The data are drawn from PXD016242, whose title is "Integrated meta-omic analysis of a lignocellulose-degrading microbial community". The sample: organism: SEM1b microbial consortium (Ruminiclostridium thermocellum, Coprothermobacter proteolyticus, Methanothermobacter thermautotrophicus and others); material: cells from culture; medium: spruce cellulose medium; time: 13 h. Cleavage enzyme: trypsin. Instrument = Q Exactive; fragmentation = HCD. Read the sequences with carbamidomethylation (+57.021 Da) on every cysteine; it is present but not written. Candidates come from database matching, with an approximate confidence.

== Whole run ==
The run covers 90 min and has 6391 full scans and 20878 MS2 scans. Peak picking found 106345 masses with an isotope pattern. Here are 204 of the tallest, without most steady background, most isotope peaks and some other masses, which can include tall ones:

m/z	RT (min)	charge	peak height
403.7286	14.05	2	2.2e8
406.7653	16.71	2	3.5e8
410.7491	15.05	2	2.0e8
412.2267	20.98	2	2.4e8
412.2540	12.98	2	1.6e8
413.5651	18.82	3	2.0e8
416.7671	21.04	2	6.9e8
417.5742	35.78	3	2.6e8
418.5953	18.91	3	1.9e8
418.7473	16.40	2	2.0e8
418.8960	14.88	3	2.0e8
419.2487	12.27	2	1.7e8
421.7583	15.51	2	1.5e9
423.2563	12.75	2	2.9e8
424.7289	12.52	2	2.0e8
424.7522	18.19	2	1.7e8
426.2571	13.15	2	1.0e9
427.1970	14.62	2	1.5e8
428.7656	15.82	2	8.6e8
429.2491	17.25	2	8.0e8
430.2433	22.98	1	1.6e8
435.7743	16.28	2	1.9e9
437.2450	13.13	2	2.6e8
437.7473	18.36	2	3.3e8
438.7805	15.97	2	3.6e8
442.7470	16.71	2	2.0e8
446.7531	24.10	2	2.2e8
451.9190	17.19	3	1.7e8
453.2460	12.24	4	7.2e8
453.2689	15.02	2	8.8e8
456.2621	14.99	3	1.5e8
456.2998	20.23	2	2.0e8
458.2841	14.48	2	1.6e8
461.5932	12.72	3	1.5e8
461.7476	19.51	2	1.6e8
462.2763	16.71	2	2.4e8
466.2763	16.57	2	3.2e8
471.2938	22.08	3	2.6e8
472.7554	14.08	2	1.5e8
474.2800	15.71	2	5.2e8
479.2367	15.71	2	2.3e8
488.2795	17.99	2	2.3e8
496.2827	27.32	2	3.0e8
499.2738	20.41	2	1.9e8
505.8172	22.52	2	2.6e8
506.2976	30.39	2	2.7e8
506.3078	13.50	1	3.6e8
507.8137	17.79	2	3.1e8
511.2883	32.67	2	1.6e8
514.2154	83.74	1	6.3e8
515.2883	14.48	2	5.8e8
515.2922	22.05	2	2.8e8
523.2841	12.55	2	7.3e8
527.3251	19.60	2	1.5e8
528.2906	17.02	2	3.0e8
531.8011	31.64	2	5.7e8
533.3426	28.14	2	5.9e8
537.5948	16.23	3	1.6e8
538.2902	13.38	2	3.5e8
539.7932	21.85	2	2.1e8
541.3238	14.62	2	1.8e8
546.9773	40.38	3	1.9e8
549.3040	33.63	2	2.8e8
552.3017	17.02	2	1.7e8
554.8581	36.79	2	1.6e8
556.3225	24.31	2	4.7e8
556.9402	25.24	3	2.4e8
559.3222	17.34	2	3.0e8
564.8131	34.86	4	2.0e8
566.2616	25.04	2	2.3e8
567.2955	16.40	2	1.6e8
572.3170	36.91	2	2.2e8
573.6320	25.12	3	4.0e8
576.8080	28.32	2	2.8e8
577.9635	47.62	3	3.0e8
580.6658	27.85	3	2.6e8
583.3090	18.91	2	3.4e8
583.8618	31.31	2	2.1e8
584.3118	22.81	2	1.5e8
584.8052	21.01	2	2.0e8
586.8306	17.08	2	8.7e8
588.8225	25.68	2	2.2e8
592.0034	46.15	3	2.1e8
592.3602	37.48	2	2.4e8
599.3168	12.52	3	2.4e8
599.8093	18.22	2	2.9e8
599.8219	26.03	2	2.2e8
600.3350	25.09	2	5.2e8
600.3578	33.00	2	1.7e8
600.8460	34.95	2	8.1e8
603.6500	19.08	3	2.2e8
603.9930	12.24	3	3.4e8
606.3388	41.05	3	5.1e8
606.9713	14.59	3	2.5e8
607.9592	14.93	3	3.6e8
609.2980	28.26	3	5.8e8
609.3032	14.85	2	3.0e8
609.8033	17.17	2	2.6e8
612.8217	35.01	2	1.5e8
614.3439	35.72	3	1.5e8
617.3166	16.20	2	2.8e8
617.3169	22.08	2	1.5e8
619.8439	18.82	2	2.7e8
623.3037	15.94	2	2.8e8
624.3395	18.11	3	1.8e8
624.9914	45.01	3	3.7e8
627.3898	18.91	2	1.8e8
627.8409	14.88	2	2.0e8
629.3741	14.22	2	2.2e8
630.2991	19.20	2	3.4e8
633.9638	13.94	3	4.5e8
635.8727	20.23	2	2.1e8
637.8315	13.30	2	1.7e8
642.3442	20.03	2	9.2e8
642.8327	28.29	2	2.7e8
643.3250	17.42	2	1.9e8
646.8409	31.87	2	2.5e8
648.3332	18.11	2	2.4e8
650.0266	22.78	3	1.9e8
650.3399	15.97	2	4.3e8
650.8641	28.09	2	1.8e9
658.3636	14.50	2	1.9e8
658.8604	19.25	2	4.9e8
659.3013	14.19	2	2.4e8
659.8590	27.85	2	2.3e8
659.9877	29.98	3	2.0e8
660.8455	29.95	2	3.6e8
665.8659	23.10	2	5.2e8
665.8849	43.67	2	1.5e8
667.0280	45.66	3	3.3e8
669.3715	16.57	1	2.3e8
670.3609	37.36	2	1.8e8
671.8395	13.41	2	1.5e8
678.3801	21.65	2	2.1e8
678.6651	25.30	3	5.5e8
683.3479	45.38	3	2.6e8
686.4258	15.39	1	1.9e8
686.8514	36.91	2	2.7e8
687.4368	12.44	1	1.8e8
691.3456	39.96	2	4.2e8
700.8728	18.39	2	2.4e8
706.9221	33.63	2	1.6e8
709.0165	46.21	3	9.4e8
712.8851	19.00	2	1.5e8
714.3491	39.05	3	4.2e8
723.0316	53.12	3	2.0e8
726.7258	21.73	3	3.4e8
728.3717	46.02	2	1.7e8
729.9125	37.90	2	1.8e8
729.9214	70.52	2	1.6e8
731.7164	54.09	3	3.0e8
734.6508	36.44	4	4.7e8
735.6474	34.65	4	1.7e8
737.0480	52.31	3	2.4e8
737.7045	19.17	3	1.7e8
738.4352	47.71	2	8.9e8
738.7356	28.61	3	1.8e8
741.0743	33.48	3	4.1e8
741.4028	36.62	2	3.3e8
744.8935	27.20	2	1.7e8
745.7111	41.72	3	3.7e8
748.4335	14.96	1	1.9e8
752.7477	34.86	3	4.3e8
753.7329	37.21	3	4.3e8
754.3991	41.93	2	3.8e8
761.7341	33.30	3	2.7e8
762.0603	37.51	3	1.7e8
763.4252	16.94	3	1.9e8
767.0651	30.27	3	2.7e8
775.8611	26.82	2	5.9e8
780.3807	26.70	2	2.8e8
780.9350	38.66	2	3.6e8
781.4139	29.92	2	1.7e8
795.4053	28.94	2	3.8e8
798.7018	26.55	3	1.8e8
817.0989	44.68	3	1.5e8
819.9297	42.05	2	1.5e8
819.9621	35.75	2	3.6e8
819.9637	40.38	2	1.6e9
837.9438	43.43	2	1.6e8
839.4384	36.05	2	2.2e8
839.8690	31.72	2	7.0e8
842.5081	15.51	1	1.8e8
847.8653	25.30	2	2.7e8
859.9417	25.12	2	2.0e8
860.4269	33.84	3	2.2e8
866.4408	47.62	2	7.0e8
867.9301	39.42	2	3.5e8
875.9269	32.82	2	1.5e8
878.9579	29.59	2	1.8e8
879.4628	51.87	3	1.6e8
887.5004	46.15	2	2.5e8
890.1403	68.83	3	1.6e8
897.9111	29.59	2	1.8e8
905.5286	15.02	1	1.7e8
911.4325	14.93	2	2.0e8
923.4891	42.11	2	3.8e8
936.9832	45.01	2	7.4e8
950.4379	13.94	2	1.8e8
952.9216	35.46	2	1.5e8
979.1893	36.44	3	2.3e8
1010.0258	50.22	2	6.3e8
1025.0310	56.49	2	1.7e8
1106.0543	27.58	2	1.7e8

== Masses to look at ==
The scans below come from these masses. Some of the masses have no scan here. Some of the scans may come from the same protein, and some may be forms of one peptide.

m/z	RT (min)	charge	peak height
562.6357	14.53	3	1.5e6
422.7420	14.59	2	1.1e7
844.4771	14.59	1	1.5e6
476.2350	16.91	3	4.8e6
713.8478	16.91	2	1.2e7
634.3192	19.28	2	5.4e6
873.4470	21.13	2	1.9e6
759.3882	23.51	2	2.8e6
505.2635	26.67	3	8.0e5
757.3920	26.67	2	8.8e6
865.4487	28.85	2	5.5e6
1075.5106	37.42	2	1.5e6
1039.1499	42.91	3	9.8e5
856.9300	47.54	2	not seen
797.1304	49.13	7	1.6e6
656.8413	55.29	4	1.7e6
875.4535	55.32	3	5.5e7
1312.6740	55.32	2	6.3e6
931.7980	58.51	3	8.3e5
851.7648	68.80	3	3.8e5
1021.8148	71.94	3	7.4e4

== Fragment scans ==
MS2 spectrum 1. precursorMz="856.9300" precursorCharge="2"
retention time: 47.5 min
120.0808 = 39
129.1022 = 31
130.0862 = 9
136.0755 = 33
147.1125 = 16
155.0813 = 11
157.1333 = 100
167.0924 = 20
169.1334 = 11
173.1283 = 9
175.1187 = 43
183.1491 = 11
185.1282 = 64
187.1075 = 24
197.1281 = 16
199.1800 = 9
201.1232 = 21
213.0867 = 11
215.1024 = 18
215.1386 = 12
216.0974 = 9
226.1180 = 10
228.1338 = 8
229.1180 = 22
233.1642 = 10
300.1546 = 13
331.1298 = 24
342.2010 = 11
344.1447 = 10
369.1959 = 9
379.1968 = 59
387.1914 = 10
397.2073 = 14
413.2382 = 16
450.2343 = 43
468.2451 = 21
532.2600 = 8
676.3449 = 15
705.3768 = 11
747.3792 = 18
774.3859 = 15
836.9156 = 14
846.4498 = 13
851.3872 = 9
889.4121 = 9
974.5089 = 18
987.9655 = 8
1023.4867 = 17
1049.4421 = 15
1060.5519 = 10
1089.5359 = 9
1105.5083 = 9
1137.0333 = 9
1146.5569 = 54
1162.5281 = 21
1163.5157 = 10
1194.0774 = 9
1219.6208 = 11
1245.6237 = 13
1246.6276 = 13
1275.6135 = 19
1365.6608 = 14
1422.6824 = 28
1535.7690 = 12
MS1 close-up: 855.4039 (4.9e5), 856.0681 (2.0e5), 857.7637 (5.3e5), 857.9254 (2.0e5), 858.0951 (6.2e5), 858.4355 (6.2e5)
Peptide call: (pyro)-QIATAVGDGAVAGIMAER
Conf.: 90%
Marked peaks: y1 175.1187, a2 197.1281, int(AVG) 228.1338, b4-H2O 379.1968, b4 397.2073, b5-H2O 450.2343, b5 468.2451, y6 676.3449, y7 747.3792, y8 846.4498, y10 974.5089, y11 1089.5359, y12 1146.5569, y13 1245.6237, y13 isotope 1246.6276

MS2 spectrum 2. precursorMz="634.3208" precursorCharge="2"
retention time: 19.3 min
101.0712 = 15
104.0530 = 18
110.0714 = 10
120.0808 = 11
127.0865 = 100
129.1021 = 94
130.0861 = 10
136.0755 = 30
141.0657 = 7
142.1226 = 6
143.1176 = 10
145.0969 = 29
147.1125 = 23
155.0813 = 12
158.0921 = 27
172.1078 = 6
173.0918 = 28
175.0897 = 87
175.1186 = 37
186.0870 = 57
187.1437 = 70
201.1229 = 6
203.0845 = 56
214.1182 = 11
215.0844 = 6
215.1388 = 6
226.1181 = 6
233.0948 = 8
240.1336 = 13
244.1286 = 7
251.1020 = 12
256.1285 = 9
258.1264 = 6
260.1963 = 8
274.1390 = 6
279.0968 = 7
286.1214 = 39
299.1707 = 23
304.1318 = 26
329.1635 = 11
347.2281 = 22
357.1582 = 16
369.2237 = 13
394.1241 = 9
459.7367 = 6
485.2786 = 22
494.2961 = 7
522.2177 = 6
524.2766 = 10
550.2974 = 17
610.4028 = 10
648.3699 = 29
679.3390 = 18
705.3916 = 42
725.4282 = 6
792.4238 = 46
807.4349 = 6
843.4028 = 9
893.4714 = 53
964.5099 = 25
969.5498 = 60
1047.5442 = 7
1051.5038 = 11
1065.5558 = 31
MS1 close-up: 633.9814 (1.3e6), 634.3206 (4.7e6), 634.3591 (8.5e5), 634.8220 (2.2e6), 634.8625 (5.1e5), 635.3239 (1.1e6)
Peptide call: AMTATSGPGFSLK
Conf.: 99%
Marked peaks: Imm-M 104.0530, Imm-F 120.0808, y1-H2O 129.1021, y1-NH3 130.0861, y1 147.1125, a2 175.0897, b2 203.0845, int(TAT-H2O) 256.1285, y2 260.1963, int(TAT) 274.1390, b3-H2O 286.1214, b3 304.1318, y3 347.2281, b4-H2O 357.1582, y4 494.2961, y11-H2O++ 524.2766, y6 648.3699, y7 705.3916, y8 792.4238, y9 893.4714, y10 964.5099, y11-H2O 1047.5442, y11 1065.5558
Looks chimeric with: NAIPFDKLPPR, charge 2, m/z 634.36; its peaks: y1 175.1186, b2 186.0870, b3 299.1707, y3 369.2237, y5 610.4028, y6 725.4282, y8 969.5498

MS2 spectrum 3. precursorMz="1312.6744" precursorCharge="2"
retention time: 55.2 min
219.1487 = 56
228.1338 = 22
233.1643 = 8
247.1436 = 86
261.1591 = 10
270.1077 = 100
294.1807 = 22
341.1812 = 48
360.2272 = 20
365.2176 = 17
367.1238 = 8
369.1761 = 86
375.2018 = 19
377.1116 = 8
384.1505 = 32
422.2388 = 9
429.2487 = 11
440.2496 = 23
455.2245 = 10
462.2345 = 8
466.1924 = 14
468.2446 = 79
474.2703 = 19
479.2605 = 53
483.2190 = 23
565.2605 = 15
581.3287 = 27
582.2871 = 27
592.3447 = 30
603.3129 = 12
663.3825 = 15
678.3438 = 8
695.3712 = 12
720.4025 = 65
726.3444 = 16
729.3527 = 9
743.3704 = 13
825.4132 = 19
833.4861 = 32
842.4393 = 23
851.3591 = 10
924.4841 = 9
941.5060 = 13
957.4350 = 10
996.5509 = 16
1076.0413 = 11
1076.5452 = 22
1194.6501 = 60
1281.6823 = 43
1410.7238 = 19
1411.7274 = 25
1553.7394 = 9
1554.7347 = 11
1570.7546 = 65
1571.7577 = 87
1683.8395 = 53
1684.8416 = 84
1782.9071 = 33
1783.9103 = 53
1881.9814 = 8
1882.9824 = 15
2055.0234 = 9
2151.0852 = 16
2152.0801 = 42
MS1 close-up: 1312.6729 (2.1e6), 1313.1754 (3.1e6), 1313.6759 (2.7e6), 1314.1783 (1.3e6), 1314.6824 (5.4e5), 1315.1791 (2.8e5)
Peptide call: IFVNPGDVIICESPSYLGAINAFK
Conf.: 75%
Marked peaks: a2 233.1643, b2 261.1591, int(PGD) 270.1077, y2 294.1807, b3 360.2272, y3 365.2176, int(PGDV) 369.1761, int(CES) 377.1116, int(NPGD) 384.1505, y4-NH3 462.2345, b4 474.2703, y4 479.2605, y5 592.3447, y6 663.3825, y7 720.4025, b7-NH3 726.3444, b7 743.3704, b8-NH3 825.4132, y8 833.4861, b8 842.4393, y9 996.5509, y20++ 1076.0413, y20++ isotope 1076.5452, y16 1782.9071, y16 isotope 1783.9103, y17 1881.9814, y17 isotope 1882.9824, y20 2151.0852

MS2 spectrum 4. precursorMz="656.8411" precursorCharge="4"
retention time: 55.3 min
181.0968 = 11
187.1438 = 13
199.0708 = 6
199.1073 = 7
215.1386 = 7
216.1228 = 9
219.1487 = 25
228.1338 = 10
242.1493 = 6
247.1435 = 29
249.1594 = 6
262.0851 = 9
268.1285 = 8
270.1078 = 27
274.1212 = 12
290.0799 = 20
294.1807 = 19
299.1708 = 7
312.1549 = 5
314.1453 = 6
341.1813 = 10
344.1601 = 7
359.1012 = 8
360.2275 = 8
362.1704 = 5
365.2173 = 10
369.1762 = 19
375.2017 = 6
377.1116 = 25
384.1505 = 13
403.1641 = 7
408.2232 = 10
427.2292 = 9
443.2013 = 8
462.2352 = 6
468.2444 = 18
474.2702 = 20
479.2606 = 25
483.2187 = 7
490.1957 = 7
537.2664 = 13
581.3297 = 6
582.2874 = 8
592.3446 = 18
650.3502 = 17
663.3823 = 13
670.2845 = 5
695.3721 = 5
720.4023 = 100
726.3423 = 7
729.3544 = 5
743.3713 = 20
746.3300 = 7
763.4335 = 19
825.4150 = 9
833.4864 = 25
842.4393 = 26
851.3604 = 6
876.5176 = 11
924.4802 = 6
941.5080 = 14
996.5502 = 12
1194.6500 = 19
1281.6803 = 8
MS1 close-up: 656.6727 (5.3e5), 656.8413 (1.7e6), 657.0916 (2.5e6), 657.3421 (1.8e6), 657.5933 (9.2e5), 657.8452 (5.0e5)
Peptide call: IFVNPGDVIICESPSYLGAINAFK
Conf.: 75%
Marked peaks: int(LGA) 242.1493, int(PGD) 270.1078, y2 294.1807, int(AIN) 299.1708, int(CES-H2O) 359.1012, b3 360.2275, y3 365.2173, int(PGDV) 369.1762, int(CES) 377.1116, int(NPGD) 384.1505, int(ICE) 403.1641, y4-NH3 462.2352, b4 474.2702, y4 479.2606, int(ICES) 490.1957, y5 592.3446, y6 663.3823, y7 720.4023, b7-NH3 726.3423, b7 743.3713, b8-NH3 825.4150, y8 833.4864, b8 842.4393, y9 996.5502

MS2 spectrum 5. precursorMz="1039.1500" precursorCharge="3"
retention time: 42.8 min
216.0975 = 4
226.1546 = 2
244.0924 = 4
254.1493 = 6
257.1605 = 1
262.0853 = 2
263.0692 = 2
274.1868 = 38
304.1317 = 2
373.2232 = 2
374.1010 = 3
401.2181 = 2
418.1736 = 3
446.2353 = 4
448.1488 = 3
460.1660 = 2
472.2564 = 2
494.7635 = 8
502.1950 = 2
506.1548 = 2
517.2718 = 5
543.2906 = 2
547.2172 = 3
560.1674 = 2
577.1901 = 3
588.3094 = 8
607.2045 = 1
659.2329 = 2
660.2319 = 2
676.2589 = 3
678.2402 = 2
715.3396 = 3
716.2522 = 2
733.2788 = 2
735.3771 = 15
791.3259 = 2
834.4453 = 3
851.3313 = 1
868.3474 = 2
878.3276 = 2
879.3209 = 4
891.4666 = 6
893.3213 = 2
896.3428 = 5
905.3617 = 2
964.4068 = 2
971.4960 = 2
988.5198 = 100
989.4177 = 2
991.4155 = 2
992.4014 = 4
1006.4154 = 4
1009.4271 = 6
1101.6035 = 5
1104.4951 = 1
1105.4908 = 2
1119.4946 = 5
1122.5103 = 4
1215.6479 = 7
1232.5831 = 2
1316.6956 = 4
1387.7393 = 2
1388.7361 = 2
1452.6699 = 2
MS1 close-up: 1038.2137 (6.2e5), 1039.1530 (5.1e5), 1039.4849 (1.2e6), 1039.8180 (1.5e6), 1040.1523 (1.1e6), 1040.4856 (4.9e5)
Peptide call: VGM(ox)NEEGYILTNEDM(ox)ATNIPGVFAAGDVR
Conf.: 99%
Marked peaks: int(TN) 216.0975, int(NE) 244.0924, int(PGV) 254.1493, y2-NH3 257.1605, int(M(ox)N) 262.0853, int(DM(ox)) 263.0692, y2 274.1868, b3 304.1317, int(PGVF) 401.2181, b4 418.1736, y4 446.2353, int(GM(ox)NE) 448.1488, int(TNED) 460.1660, int(PGVFA) 472.2564, y10++ 494.7635, int(NEDM(ox)) 506.1548, y5 517.2718, int(PGVFAA) 543.2906, b5 547.2172, y6 588.3094, b6-NH3 659.2329, b6 676.2589, b7-NH3 716.2522, b7 733.2788, y7 735.3771, y8 834.4453, a8 868.3474, b8-H2O 878.3276, b8-NH3 879.3209, y9 891.4666, b8 896.3428, y10-NH3 971.4960, y10 988.5198, b9-H2O 991.4155, b9-NH3 992.4014, b9 1009.4271, y11 1101.6035, b10-H2O 1104.4951, b10-NH3 1105.4908, b10 1122.5103, y12 1215.6479, y13 1316.6956, y14 1387.7393, y14 isotope 1388.7361

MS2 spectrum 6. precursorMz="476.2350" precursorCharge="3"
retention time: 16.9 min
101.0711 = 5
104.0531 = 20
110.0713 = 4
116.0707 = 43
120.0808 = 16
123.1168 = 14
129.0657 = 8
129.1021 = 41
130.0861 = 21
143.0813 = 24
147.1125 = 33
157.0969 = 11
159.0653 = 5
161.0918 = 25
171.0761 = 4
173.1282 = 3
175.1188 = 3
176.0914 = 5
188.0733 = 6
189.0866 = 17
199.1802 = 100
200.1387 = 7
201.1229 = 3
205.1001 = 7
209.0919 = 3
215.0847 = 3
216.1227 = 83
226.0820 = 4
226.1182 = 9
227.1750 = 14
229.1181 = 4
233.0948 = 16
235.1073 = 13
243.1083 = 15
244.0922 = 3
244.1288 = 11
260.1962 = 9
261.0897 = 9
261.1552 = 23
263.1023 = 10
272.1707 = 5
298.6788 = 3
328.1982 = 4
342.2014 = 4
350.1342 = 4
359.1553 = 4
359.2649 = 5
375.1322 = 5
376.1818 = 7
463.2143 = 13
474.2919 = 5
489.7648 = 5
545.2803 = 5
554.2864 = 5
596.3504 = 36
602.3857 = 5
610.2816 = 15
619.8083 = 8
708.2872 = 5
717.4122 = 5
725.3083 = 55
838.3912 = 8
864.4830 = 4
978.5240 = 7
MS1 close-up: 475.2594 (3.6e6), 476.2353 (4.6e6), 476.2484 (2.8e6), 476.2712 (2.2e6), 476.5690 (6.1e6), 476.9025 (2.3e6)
Peptide call: STMENFDKDVLK
Conf.: 99%
Marked peaks: Imm-M 104.0531, Imm-F 120.0808, y1-H2O 129.1021, y1-NH3 130.0861, y1 147.1125, a2 161.0918, b2-H2O 171.0761, b2 189.0866, y2 260.1962, int(DKD) 359.1553, y3 359.2649, int(MEN) 375.1322, y4 474.2919, y8++ 489.7648, y9-H2O++ 545.2803, y9++ 554.2864, y5 602.3857, y10++ 619.8083, y6 717.4122, y7 864.4830, y8 978.5240

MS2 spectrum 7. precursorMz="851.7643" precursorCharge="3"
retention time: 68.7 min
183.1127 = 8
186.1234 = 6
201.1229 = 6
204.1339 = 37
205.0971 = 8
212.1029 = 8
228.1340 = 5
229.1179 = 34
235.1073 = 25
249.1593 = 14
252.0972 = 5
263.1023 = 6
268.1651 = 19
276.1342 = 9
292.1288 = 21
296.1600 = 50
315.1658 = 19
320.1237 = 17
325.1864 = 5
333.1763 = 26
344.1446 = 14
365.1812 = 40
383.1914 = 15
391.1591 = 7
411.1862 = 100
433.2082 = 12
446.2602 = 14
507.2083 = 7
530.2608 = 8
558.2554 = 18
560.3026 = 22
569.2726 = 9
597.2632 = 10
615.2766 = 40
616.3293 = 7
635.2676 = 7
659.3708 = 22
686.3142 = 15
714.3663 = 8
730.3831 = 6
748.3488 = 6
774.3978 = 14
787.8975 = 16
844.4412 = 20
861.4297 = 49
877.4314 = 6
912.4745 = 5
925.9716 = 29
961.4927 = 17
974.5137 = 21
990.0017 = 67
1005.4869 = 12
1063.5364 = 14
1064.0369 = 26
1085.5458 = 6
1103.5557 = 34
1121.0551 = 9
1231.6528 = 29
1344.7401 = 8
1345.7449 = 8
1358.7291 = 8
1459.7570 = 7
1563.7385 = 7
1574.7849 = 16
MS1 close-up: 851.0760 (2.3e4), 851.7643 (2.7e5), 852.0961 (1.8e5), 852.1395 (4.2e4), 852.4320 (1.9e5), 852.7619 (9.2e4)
Peptide call: QALDFGAYIDDLKEISDVNLEGK
Conf.: 99%
Marked peaks: int(IS-H2O) 183.1127, y2-H2O 186.1234, int(IS) 201.1229, y2 204.1339, int(FG) 205.0971, int(NL) 228.1340, int(LD) 229.1179, int(AY) 235.1073, int(DF) 263.1023, int(FGA) 276.1342, int(GAY) 292.1288, b3-NH3 296.1600, y3-H2O 315.1658, int(DFG) 320.1237, y3 333.1763, int(IDD) 344.1446, int(DFGA) 391.1591, b4-NH3 411.1862, int(LDFG) 433.2082, y4 446.2602, int(YIDD) 507.2083, b5-NH3 558.2554, y5 560.3026, b6-NH3 615.2766, y11++ 616.3293, y6 659.3708, b7-NH3 686.3142, y13++ 730.3831, y7 774.3978, y14++ 787.8975, y15++ 844.4412, y8 861.4297, y16++ 925.9716, y17++ 961.4927, y9 974.5137, y18++ 990.0017, y19++ 1063.5364, y19++ isotope 1064.0369, y10-H2O 1085.5458, y10 1103.5557, y20++ 1121.0551, y11 1231.6528, y12 1344.7401, y12 isotope 1345.7449, y13 1459.7570, y14 1574.7849

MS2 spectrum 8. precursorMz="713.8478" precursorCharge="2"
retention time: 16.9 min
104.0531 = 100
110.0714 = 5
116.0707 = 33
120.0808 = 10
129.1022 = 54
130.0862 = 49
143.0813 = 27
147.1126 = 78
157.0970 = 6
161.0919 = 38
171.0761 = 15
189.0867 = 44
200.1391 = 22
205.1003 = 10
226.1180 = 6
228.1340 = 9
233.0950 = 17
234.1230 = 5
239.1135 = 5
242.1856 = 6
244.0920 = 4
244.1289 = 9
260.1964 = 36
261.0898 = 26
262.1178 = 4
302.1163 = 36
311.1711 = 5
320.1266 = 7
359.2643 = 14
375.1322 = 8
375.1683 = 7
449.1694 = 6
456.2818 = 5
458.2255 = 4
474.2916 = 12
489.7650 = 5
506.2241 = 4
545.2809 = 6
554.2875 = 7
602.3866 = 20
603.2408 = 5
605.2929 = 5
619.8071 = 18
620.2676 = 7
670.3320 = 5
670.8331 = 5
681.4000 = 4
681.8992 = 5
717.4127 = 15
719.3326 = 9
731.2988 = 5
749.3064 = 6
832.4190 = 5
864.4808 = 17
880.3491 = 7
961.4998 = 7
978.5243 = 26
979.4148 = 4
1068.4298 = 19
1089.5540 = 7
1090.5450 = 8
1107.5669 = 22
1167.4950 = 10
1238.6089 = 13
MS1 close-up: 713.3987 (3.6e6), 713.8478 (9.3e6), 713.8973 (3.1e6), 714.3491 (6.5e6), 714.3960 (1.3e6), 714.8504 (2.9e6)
Same neutral mass as scan 6, at another charge and at about the same time. Shared peaks include that scan's y4, y5, y6, y7, y8, y8++, y9++ and y10++.
Peptide call: STMENFDKDVLK
Conf.: 99%
Marked peaks: Imm-M 104.0531, Imm-F 120.0808, y1-H2O 129.1022, y1-NH3 130.0862, y1 147.1126, a2 161.0919, b2-H2O 171.0761, b2 189.0867, int(TM-CO) 205.1003, int(TM) 233.0950, int(NF-CO) 234.1230, y2-H2O 242.1856, int(EN) 244.0920, int(DK) 244.1289, y2 260.1964, int(ME) 261.0898, int(NF) 262.1178, b3-H2O 302.1163, b3 320.1266, y3 359.2643, int(MEN) 375.1322, b4 449.1694, y4-H2O 456.2818, int(DKDV) 458.2255, y4 474.2916, y8++ 489.7650, int(FDKD) 506.2241, y9-H2O++ 545.2809, y9++ 554.2875, y5 602.3866, y10++ 619.8071, y11++ 670.3320, y11++ isotope 670.8331, y6 717.4127, y7 864.4808, y8-NH3 961.4998, y8 978.5243, b9 1068.4298, y9-H2O 1089.5540, y9-NH3 1090.5450, y9 1107.5669, b10 1167.4950, y10 1238.6089

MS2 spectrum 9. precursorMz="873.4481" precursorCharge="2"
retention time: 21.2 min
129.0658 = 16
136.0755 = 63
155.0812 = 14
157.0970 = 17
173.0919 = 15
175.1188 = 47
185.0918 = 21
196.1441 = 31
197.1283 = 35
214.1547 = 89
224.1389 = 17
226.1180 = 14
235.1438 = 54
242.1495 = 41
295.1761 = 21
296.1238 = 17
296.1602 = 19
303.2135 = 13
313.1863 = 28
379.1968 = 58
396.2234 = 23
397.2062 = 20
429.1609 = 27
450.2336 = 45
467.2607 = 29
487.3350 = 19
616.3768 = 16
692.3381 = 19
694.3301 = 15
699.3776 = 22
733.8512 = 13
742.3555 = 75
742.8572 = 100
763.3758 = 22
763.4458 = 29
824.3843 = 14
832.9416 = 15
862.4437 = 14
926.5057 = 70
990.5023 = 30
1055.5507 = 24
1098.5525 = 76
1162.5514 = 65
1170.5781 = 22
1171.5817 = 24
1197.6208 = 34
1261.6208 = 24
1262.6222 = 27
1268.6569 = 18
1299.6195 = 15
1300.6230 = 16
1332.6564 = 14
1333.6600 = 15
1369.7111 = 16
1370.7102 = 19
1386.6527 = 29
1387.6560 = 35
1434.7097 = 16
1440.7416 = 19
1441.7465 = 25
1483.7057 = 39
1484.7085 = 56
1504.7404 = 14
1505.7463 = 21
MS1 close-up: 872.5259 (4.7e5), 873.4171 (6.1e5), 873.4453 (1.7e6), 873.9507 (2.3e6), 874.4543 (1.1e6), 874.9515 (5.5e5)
Peptide call: QIATAVGDGAVAGIM(ox)AER
Conf.: 99%
Marked peaks: y1 175.1188, a2 214.1547, b2-H2O 224.1389, b2 242.1495, b3-H2O 295.1761, b3-NH3 296.1602, b3 313.1863, b4-H2O 396.2234, b4-NH3 397.2062, b5-H2O 467.2607, y6 692.3381, y7-CH4SO 699.3776, y7 763.3758, y8 862.4437, y10-CH4SO 926.5057, y10 990.5023, y12-CH4SO 1098.5525, y12 1162.5514, y13-CH4SO 1197.6208, y13 1261.6208, y13 isotope 1262.6222, y14-CH4SO 1268.6569, y14 1332.6564, y14 isotope 1333.6600, y15-CH4SO 1369.7111, y15-CH4SO isotope 1370.7102, y16-CH4SO 1440.7416, y16-CH4SO isotope 1441.7465, y16 1504.7404, y16 isotope 1505.7463

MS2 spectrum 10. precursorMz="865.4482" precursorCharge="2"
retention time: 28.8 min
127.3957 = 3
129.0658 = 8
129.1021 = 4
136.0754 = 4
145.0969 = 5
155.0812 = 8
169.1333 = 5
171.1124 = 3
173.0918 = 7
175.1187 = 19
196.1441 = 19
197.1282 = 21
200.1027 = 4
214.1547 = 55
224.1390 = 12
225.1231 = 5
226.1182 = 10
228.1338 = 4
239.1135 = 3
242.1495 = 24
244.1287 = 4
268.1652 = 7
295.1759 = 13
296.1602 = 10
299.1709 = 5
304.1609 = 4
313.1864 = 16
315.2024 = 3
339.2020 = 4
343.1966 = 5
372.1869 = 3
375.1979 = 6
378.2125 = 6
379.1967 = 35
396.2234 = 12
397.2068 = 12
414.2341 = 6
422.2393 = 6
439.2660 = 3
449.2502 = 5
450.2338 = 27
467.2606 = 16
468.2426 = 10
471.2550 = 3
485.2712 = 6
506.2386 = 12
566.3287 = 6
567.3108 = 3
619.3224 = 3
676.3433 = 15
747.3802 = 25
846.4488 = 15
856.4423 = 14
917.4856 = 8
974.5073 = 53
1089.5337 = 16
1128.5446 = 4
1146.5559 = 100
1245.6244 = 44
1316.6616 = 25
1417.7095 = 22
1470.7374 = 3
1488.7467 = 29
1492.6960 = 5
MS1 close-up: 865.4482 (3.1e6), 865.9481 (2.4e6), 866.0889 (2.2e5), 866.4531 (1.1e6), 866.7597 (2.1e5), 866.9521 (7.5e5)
Relative to scan 9, this peptide measures about 16.00 Da lighter. Recurring here: scan 9's b2, b3 and y1. Moved by the same mass: that scan's y6 to 676.3433, y7 to 747.3802, y8 to 846.4488, y10 to 974.5073, y12 to 1146.5559.
Peptide call: QIATAVGDGAVAGIMAER
Conf.: 99%
Marked peaks: int(GA) 129.0658, int(AT-CO) 145.0969, int(AT-H2O) 155.0812, int(AV) 171.1124, int(AT) 173.0918, y1 175.1187, a2 214.1547, b2-H2O 224.1390, b2-NH3 225.1231, int(ATA-H2O) 226.1182, int(AVG) 228.1338, b2 242.1495, int(ATA) 244.1287, b3-H2O 295.1759, b3-NH3 296.1602, int(GAVA) 299.1709, y2 304.1609, b3 313.1864, int(ATAV) 343.1966, y3 375.1979, b4-H2O 396.2234, b4-NH3 397.2068, b4 414.2341, b5-H2O 467.2606, b5-NH3 468.2426, b5 485.2712, y4 506.2386, b6-H2O 566.3287, b6-NH3 567.3108, y5 619.3224, y6 676.3433, y7 747.3802, y8 846.4488, parent-H2O++ 856.4423, y9 917.4856, y10 974.5073, y11 1089.5337, y12-H2O 1128.5446, y12 1146.5559, y13 1245.6244, y14 1316.6616, y15 1417.7095, y16-H2O 1470.7374, y16 1488.7467

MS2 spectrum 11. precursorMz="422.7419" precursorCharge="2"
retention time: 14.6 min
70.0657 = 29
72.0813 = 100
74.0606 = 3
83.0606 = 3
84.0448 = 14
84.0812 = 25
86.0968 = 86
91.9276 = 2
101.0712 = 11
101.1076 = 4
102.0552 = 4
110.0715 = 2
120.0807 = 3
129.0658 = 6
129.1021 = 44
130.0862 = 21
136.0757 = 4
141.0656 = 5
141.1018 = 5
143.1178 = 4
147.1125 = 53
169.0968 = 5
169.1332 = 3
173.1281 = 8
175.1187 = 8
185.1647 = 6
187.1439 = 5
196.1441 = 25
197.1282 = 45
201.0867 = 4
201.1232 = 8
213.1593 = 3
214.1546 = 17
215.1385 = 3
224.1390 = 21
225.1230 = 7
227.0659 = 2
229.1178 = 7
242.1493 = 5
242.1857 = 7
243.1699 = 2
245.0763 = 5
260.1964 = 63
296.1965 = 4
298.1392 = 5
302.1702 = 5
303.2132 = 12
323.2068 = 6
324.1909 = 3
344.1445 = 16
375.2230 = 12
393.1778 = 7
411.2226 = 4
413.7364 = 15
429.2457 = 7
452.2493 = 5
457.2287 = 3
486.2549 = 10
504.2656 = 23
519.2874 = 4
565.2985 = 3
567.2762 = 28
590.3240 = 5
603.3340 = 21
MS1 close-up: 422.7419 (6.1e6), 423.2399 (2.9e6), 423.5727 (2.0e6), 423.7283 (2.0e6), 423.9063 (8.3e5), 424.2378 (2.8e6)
Peptide call: QLVEDLK
Conf.: 99%
Marked peaks: Imm-V 72.0813, Imm-E-H2O 84.0448, Imm-K-NH3 84.0812, Imm-L/I 86.0968, a1 101.0712, Imm-K 101.1076, Imm-E 102.0552, y1-H2O 129.1021, y1-NH3 130.0862, y1 147.1125, int(LV-CO) 185.1647, int(VE-CO) 201.1232, int(LV) 213.1593, a2 214.1546, b2-H2O 224.1390, b2-NH3 225.1230, int(ED-H2O) 227.0659, int(VE) 229.1178, b2 242.1493, y2-H2O 242.1857, y2-NH3 243.1699, int(ED) 245.0763, y2 260.1964, y5++ 302.1702, b3-H2O 323.2068, b3-NH3 324.1909, int(VED) 344.1445, y3 375.2230, parent-H2O++ 413.7364, b4-H2O 452.2493, int(LVED) 457.2287, y4-H2O 486.2549, y4 504.2656, b5-H2O 567.2762, y5 603.3340

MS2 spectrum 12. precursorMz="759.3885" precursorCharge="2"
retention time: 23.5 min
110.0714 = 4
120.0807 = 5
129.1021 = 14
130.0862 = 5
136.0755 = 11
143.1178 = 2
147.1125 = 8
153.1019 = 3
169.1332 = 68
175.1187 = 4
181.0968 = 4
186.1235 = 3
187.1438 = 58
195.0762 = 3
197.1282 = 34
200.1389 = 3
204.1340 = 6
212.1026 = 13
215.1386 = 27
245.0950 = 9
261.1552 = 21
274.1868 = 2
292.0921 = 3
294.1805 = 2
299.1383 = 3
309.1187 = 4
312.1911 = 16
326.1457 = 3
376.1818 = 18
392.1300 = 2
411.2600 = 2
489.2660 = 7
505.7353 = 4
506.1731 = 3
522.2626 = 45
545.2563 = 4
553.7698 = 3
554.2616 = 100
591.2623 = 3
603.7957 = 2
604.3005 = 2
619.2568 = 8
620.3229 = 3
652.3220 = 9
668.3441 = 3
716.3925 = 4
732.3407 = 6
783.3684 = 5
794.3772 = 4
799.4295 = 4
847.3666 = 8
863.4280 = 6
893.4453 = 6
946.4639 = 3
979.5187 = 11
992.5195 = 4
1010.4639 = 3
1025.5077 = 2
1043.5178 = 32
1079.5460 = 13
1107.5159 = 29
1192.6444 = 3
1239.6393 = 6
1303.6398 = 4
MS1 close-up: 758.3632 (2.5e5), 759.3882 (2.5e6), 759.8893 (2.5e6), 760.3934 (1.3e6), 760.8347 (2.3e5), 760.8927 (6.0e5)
Peptide call: NPNISVVW(kyn)NSEVR
Conf.: 40%
Marked peaks: y1 175.1187, b2-NH3 195.0762, b2 212.1026, y2 274.1868, b3-NH3 309.1187, b3 326.1457, y5 604.3005, y6 794.3772, y7 893.4453, y8 992.5195, y9 1079.5460

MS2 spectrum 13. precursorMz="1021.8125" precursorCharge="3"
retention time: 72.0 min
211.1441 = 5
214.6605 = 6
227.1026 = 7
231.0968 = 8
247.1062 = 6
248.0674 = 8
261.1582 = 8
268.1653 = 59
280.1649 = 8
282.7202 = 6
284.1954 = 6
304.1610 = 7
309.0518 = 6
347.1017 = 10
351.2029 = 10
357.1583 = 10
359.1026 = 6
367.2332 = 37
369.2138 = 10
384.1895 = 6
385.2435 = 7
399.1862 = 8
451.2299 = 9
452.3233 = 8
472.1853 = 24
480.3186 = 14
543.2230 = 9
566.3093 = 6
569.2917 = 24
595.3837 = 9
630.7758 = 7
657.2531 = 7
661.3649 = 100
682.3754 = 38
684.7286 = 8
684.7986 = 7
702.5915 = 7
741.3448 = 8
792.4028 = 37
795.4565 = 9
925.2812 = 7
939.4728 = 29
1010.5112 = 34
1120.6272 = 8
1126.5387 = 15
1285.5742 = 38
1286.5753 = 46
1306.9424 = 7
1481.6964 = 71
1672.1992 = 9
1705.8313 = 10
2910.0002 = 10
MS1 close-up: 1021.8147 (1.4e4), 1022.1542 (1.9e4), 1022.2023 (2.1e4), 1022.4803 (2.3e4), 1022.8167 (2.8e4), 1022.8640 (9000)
Peptide call: SDIPVAVLFYTESCPVCDAFMPIFER
Conf.: 90%
Marked peaks: int(IP) 211.1441, int(TE) 231.0968, int(SC) 248.0674, int(LF) 261.1582, int(PVA) 268.1653, int(AVL) 284.1954, y2 304.1610, int(CDA) 347.1017, int(CPV) 357.1583, int(PVAV) 367.2332, y3 451.2299, int(PVCD) 472.1853, int(PVAVL) 480.3186, int(PVCDA) 543.2230, y5 661.3649, b7 682.3754, y12++ 741.3448, y6 792.4028, b8 795.4565, y7 939.4728, y8 1010.5112, y10 1285.5742, y10 isotope 1286.5753, y12 1481.6964

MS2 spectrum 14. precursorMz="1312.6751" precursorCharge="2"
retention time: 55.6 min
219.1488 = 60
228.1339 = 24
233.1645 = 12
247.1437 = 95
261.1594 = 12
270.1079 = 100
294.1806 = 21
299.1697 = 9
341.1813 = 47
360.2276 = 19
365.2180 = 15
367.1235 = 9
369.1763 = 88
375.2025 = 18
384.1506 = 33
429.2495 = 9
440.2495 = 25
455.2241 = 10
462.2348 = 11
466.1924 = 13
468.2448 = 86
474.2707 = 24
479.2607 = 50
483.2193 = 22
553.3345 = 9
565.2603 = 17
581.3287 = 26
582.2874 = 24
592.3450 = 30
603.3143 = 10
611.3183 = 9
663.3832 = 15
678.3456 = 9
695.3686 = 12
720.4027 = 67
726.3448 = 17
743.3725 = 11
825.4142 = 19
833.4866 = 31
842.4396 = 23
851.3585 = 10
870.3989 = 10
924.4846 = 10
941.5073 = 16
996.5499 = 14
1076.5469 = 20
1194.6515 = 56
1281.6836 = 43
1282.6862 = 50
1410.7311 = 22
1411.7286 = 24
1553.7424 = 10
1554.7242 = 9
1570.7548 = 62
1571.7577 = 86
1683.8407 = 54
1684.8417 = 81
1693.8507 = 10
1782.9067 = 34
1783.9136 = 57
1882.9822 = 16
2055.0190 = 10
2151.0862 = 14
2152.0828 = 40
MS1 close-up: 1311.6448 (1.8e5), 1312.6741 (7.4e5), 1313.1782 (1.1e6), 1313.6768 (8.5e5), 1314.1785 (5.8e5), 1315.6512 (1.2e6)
Peptide call: IFVNPGDVIICESPSYLGAINAFK
Conf.: 75%
Marked peaks: a2 233.1645, b2 261.1594, int(PGD) 270.1079, y2 294.1806, int(AIN) 299.1697, b3 360.2276, y3 365.2180, int(PGDV) 369.1763, int(NPGD) 384.1506, y4-NH3 462.2348, b4 474.2707, y4 479.2607, y5 592.3450, b6-NH3 611.3183, y6 663.3832, y7 720.4027, b7-NH3 726.3448, b7 743.3725, b8-NH3 825.4142, y8 833.4866, b8 842.4396, y9 996.5499, y16 1782.9067, y16 isotope 1783.9136, y20 2151.0862

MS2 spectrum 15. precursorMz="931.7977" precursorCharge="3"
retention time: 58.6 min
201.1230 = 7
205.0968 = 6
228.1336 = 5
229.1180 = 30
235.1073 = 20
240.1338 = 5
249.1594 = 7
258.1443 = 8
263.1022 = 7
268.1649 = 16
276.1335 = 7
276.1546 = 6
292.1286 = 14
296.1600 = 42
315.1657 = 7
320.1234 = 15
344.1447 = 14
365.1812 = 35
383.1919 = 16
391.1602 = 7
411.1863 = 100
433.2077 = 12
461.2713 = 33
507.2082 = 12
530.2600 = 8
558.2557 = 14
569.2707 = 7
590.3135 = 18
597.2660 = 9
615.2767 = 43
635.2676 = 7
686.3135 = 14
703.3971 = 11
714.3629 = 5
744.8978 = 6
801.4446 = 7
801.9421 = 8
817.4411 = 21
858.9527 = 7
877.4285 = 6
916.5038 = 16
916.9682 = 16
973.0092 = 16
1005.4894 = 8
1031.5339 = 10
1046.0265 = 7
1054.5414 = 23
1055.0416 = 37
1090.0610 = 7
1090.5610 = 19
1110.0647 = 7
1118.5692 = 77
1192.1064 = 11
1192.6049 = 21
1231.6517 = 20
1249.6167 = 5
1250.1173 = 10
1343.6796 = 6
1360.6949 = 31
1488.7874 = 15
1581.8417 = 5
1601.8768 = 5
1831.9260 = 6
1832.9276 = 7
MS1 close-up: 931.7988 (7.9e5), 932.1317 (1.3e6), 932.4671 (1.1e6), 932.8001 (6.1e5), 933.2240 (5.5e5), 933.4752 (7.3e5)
Peptide call: (pyro)-QALDFGAYIDDLKEISDVNLEGKEK
Conf.: 99%
Marked peaks: int(IS) 201.1230, int(FG) 205.0968, int(NL) 228.1336, int(LD) 229.1180, int(AY) 235.1073, y2-H2O 258.1443, int(DF) 263.1022, a3 268.1649, int(FGA) 276.1335, y2 276.1546, int(GAY) 292.1286, b3 296.1600, int(EGK) 315.1657, int(DFG) 320.1234, int(IDD) 344.1447, a4 383.1919, int(DFGA) 391.1602, b4 411.1863, int(LDFG) 433.2077, y4 461.2713, int(YIDD) 507.2082, a5 530.2600, b5 558.2557, y5 590.3135, b6-H2O 597.2660, b6 615.2767, b7 686.3135, y6 703.3971, y13++ 744.8978, y14++ 801.4446, y14++ isotope 801.9421, y7 817.4411, y15++ 858.9527, y8 916.5038, y17++ 973.0092, y9 1031.5339, y18-NH3++ 1046.0265, y18++ 1054.5414, y18++ isotope 1055.0416, y19++ 1090.0610, y20-NH3++ 1110.0647, y10 1118.5692, y21++ 1192.1064, y21++ isotope 1192.6049, y11 1231.6517, y22++ 1249.6167, y22++ isotope 1250.1173, y12 1360.6949, y13 1488.7874, y14 1601.8768, y16 1831.9260, y16 isotope 1832.9276

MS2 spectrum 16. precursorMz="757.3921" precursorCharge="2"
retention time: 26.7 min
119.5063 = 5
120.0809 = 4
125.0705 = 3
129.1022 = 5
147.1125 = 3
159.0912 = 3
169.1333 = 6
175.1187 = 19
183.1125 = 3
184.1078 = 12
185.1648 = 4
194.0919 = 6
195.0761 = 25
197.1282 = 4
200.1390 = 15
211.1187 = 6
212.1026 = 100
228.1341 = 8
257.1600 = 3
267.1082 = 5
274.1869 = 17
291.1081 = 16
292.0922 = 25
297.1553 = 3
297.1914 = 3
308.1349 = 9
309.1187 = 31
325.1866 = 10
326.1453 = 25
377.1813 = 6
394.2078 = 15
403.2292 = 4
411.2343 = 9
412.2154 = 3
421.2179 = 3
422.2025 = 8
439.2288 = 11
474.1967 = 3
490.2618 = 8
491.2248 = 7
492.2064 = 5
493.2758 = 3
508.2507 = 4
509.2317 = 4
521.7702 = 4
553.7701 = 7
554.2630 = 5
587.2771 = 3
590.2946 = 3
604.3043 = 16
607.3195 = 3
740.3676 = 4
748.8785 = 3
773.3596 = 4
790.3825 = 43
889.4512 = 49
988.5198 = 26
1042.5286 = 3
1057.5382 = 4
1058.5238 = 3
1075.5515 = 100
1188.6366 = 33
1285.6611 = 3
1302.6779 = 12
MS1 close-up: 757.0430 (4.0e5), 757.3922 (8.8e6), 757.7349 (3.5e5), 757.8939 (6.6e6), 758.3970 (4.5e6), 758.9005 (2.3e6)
Peptide call: NPNISVVWNSEVR
Conf.: 99%
Marked peaks: Imm-W 159.0912, y1 175.1187, a2 184.1078, b2-H2O 194.0919, b2-NH3 195.0761, int(NI-CO) 200.1390, b2 212.1026, int(NI) 228.1341, y2-NH3 257.1600, y2 274.1869, b3-H2O 308.1349, b3-NH3 309.1187, int(PNI) 325.1866, b3 326.1453, y3 403.2292, a4 411.2343, int(PNIS) 412.2154, b4-H2O 421.2179, b4-NH3 422.2025, b4 439.2288, y4 490.2618, b5-H2O 508.2507, b5-NH3 509.2317, y5-NH3 587.2771, y5 604.3043, b6-H2O 607.3195, parent-NH3++ 748.8785, y6-NH3 773.3596, y6 790.3825, y7 889.4512, y8 988.5198, y9-H2O 1057.5382, y9-NH3 1058.5238, y9 1075.5515, y10 1188.6366, y11-NH3 1285.6611, y11 1302.6779

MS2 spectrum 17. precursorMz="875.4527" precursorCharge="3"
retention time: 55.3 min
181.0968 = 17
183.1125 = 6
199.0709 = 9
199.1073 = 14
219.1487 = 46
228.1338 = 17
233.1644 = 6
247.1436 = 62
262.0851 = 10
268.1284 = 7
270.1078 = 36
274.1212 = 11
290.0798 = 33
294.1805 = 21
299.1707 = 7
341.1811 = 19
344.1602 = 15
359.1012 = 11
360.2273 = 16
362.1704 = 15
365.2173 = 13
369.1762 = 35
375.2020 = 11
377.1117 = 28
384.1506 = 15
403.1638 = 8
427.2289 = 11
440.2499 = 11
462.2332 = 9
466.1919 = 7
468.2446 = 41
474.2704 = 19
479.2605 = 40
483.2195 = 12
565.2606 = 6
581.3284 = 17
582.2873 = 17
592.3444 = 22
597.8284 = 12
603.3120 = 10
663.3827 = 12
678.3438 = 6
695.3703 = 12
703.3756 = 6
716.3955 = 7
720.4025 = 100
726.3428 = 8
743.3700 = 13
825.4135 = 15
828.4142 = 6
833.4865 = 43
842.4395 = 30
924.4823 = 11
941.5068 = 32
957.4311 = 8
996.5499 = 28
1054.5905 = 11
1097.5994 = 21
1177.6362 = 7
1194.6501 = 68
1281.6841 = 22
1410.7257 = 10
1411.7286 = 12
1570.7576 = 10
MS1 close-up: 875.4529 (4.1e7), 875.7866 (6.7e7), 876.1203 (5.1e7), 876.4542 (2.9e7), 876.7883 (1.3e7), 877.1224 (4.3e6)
Peptide call: IFVNPGDVIICESPSYLGAINAFK
Conf.: 75%
Marked peaks: y3++ 183.1125, a2 233.1644, int(PGD) 270.1078, y2 294.1805, int(AIN) 299.1707, int(CES-H2O) 359.1012, b3 360.2273, y3 365.2173, int(PGDV) 369.1762, int(CES) 377.1117, int(NPGD) 384.1506, int(ICE) 403.1638, y4-NH3 462.2332, b4 474.2704, y4 479.2605, y5 592.3444, y6 663.3827, y7-NH3 703.3756, y7 720.4025, b7-NH3 726.3428, b7 743.3700, b8-NH3 825.4135, y8 833.4865, b8 842.4395, y9 996.5499

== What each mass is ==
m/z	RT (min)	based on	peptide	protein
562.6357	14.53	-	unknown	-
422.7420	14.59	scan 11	QLVEDLK	Thioredoxin reductase (A3DGT5)
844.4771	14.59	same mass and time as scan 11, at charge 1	QLVEDLK	Thioredoxin reductase (A3DGT5)
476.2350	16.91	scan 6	STMENFDKDVLK	Thioredoxin reductase (A3DGT5)
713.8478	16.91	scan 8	STMENFDKDVLK	Thioredoxin reductase (A3DGT5)
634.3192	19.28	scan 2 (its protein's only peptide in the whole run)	AMTATSGPGFSLK	2-oxoacid:ferredoxin oxidoreductase, alpha subunit (I4BVR1) (rests on one peptide)
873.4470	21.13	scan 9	QIATAVGDGAVAGIM(ox)AER	Thioredoxin reductase (A3DGT5)
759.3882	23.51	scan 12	NPNISVVW(kyn)NSEVR (only a guess)	Thioredoxin reductase (A3DGT5), if the peptide is right
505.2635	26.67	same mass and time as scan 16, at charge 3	NPNISVVWNSEVR	Thioredoxin reductase (A3DGT5)
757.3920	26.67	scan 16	NPNISVVWNSEVR	Thioredoxin reductase (A3DGT5)
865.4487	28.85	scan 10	QIATAVGDGAVAGIMAER	Thioredoxin reductase (A3DGT5)
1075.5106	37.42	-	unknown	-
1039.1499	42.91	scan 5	VGM(ox)NEEGYILTNEDM(ox)ATNIPGVFAAGDVR	Thioredoxin reductase (A3DGT5)
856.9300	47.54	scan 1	(pyro)-QIATAVGDGAVAGIMAER	Thioredoxin reductase (A3DGT5)
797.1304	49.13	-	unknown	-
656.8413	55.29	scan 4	IFVNPGDVIICESPSYLGAINAFK (uncertain)	-
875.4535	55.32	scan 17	IFVNPGDVIICESPSYLGAINAFK (uncertain)	-
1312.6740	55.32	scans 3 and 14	IFVNPGDVIICESPSYLGAINAFK (uncertain)	-
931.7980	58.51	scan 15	(pyro)-QALDFGAYIDDLKEISDVNLEGKEK	Thioredoxin reductase (A3DGT5)
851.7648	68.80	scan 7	QALDFGAYIDDLKEISDVNLEGK	Thioredoxin reductase (A3DGT5)
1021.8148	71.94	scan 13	SDIPVAVLFYTESCPVCDAFMPIFER	Thioredoxin reductase (A3DGT5)

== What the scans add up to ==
- Scans 1, 5, 6, 7, 8, 9, 10, 11, 13, 15 and 16: 8 peptides of Thioredoxin reductase (Cthe_1946, A3DGT5, Acetivibrio thermocellus). These scans cover residues 8-45, 66-72, 188-212, 311-323, 369-397 and 403-420 of its 427 residues. Scan 12 may belong here too.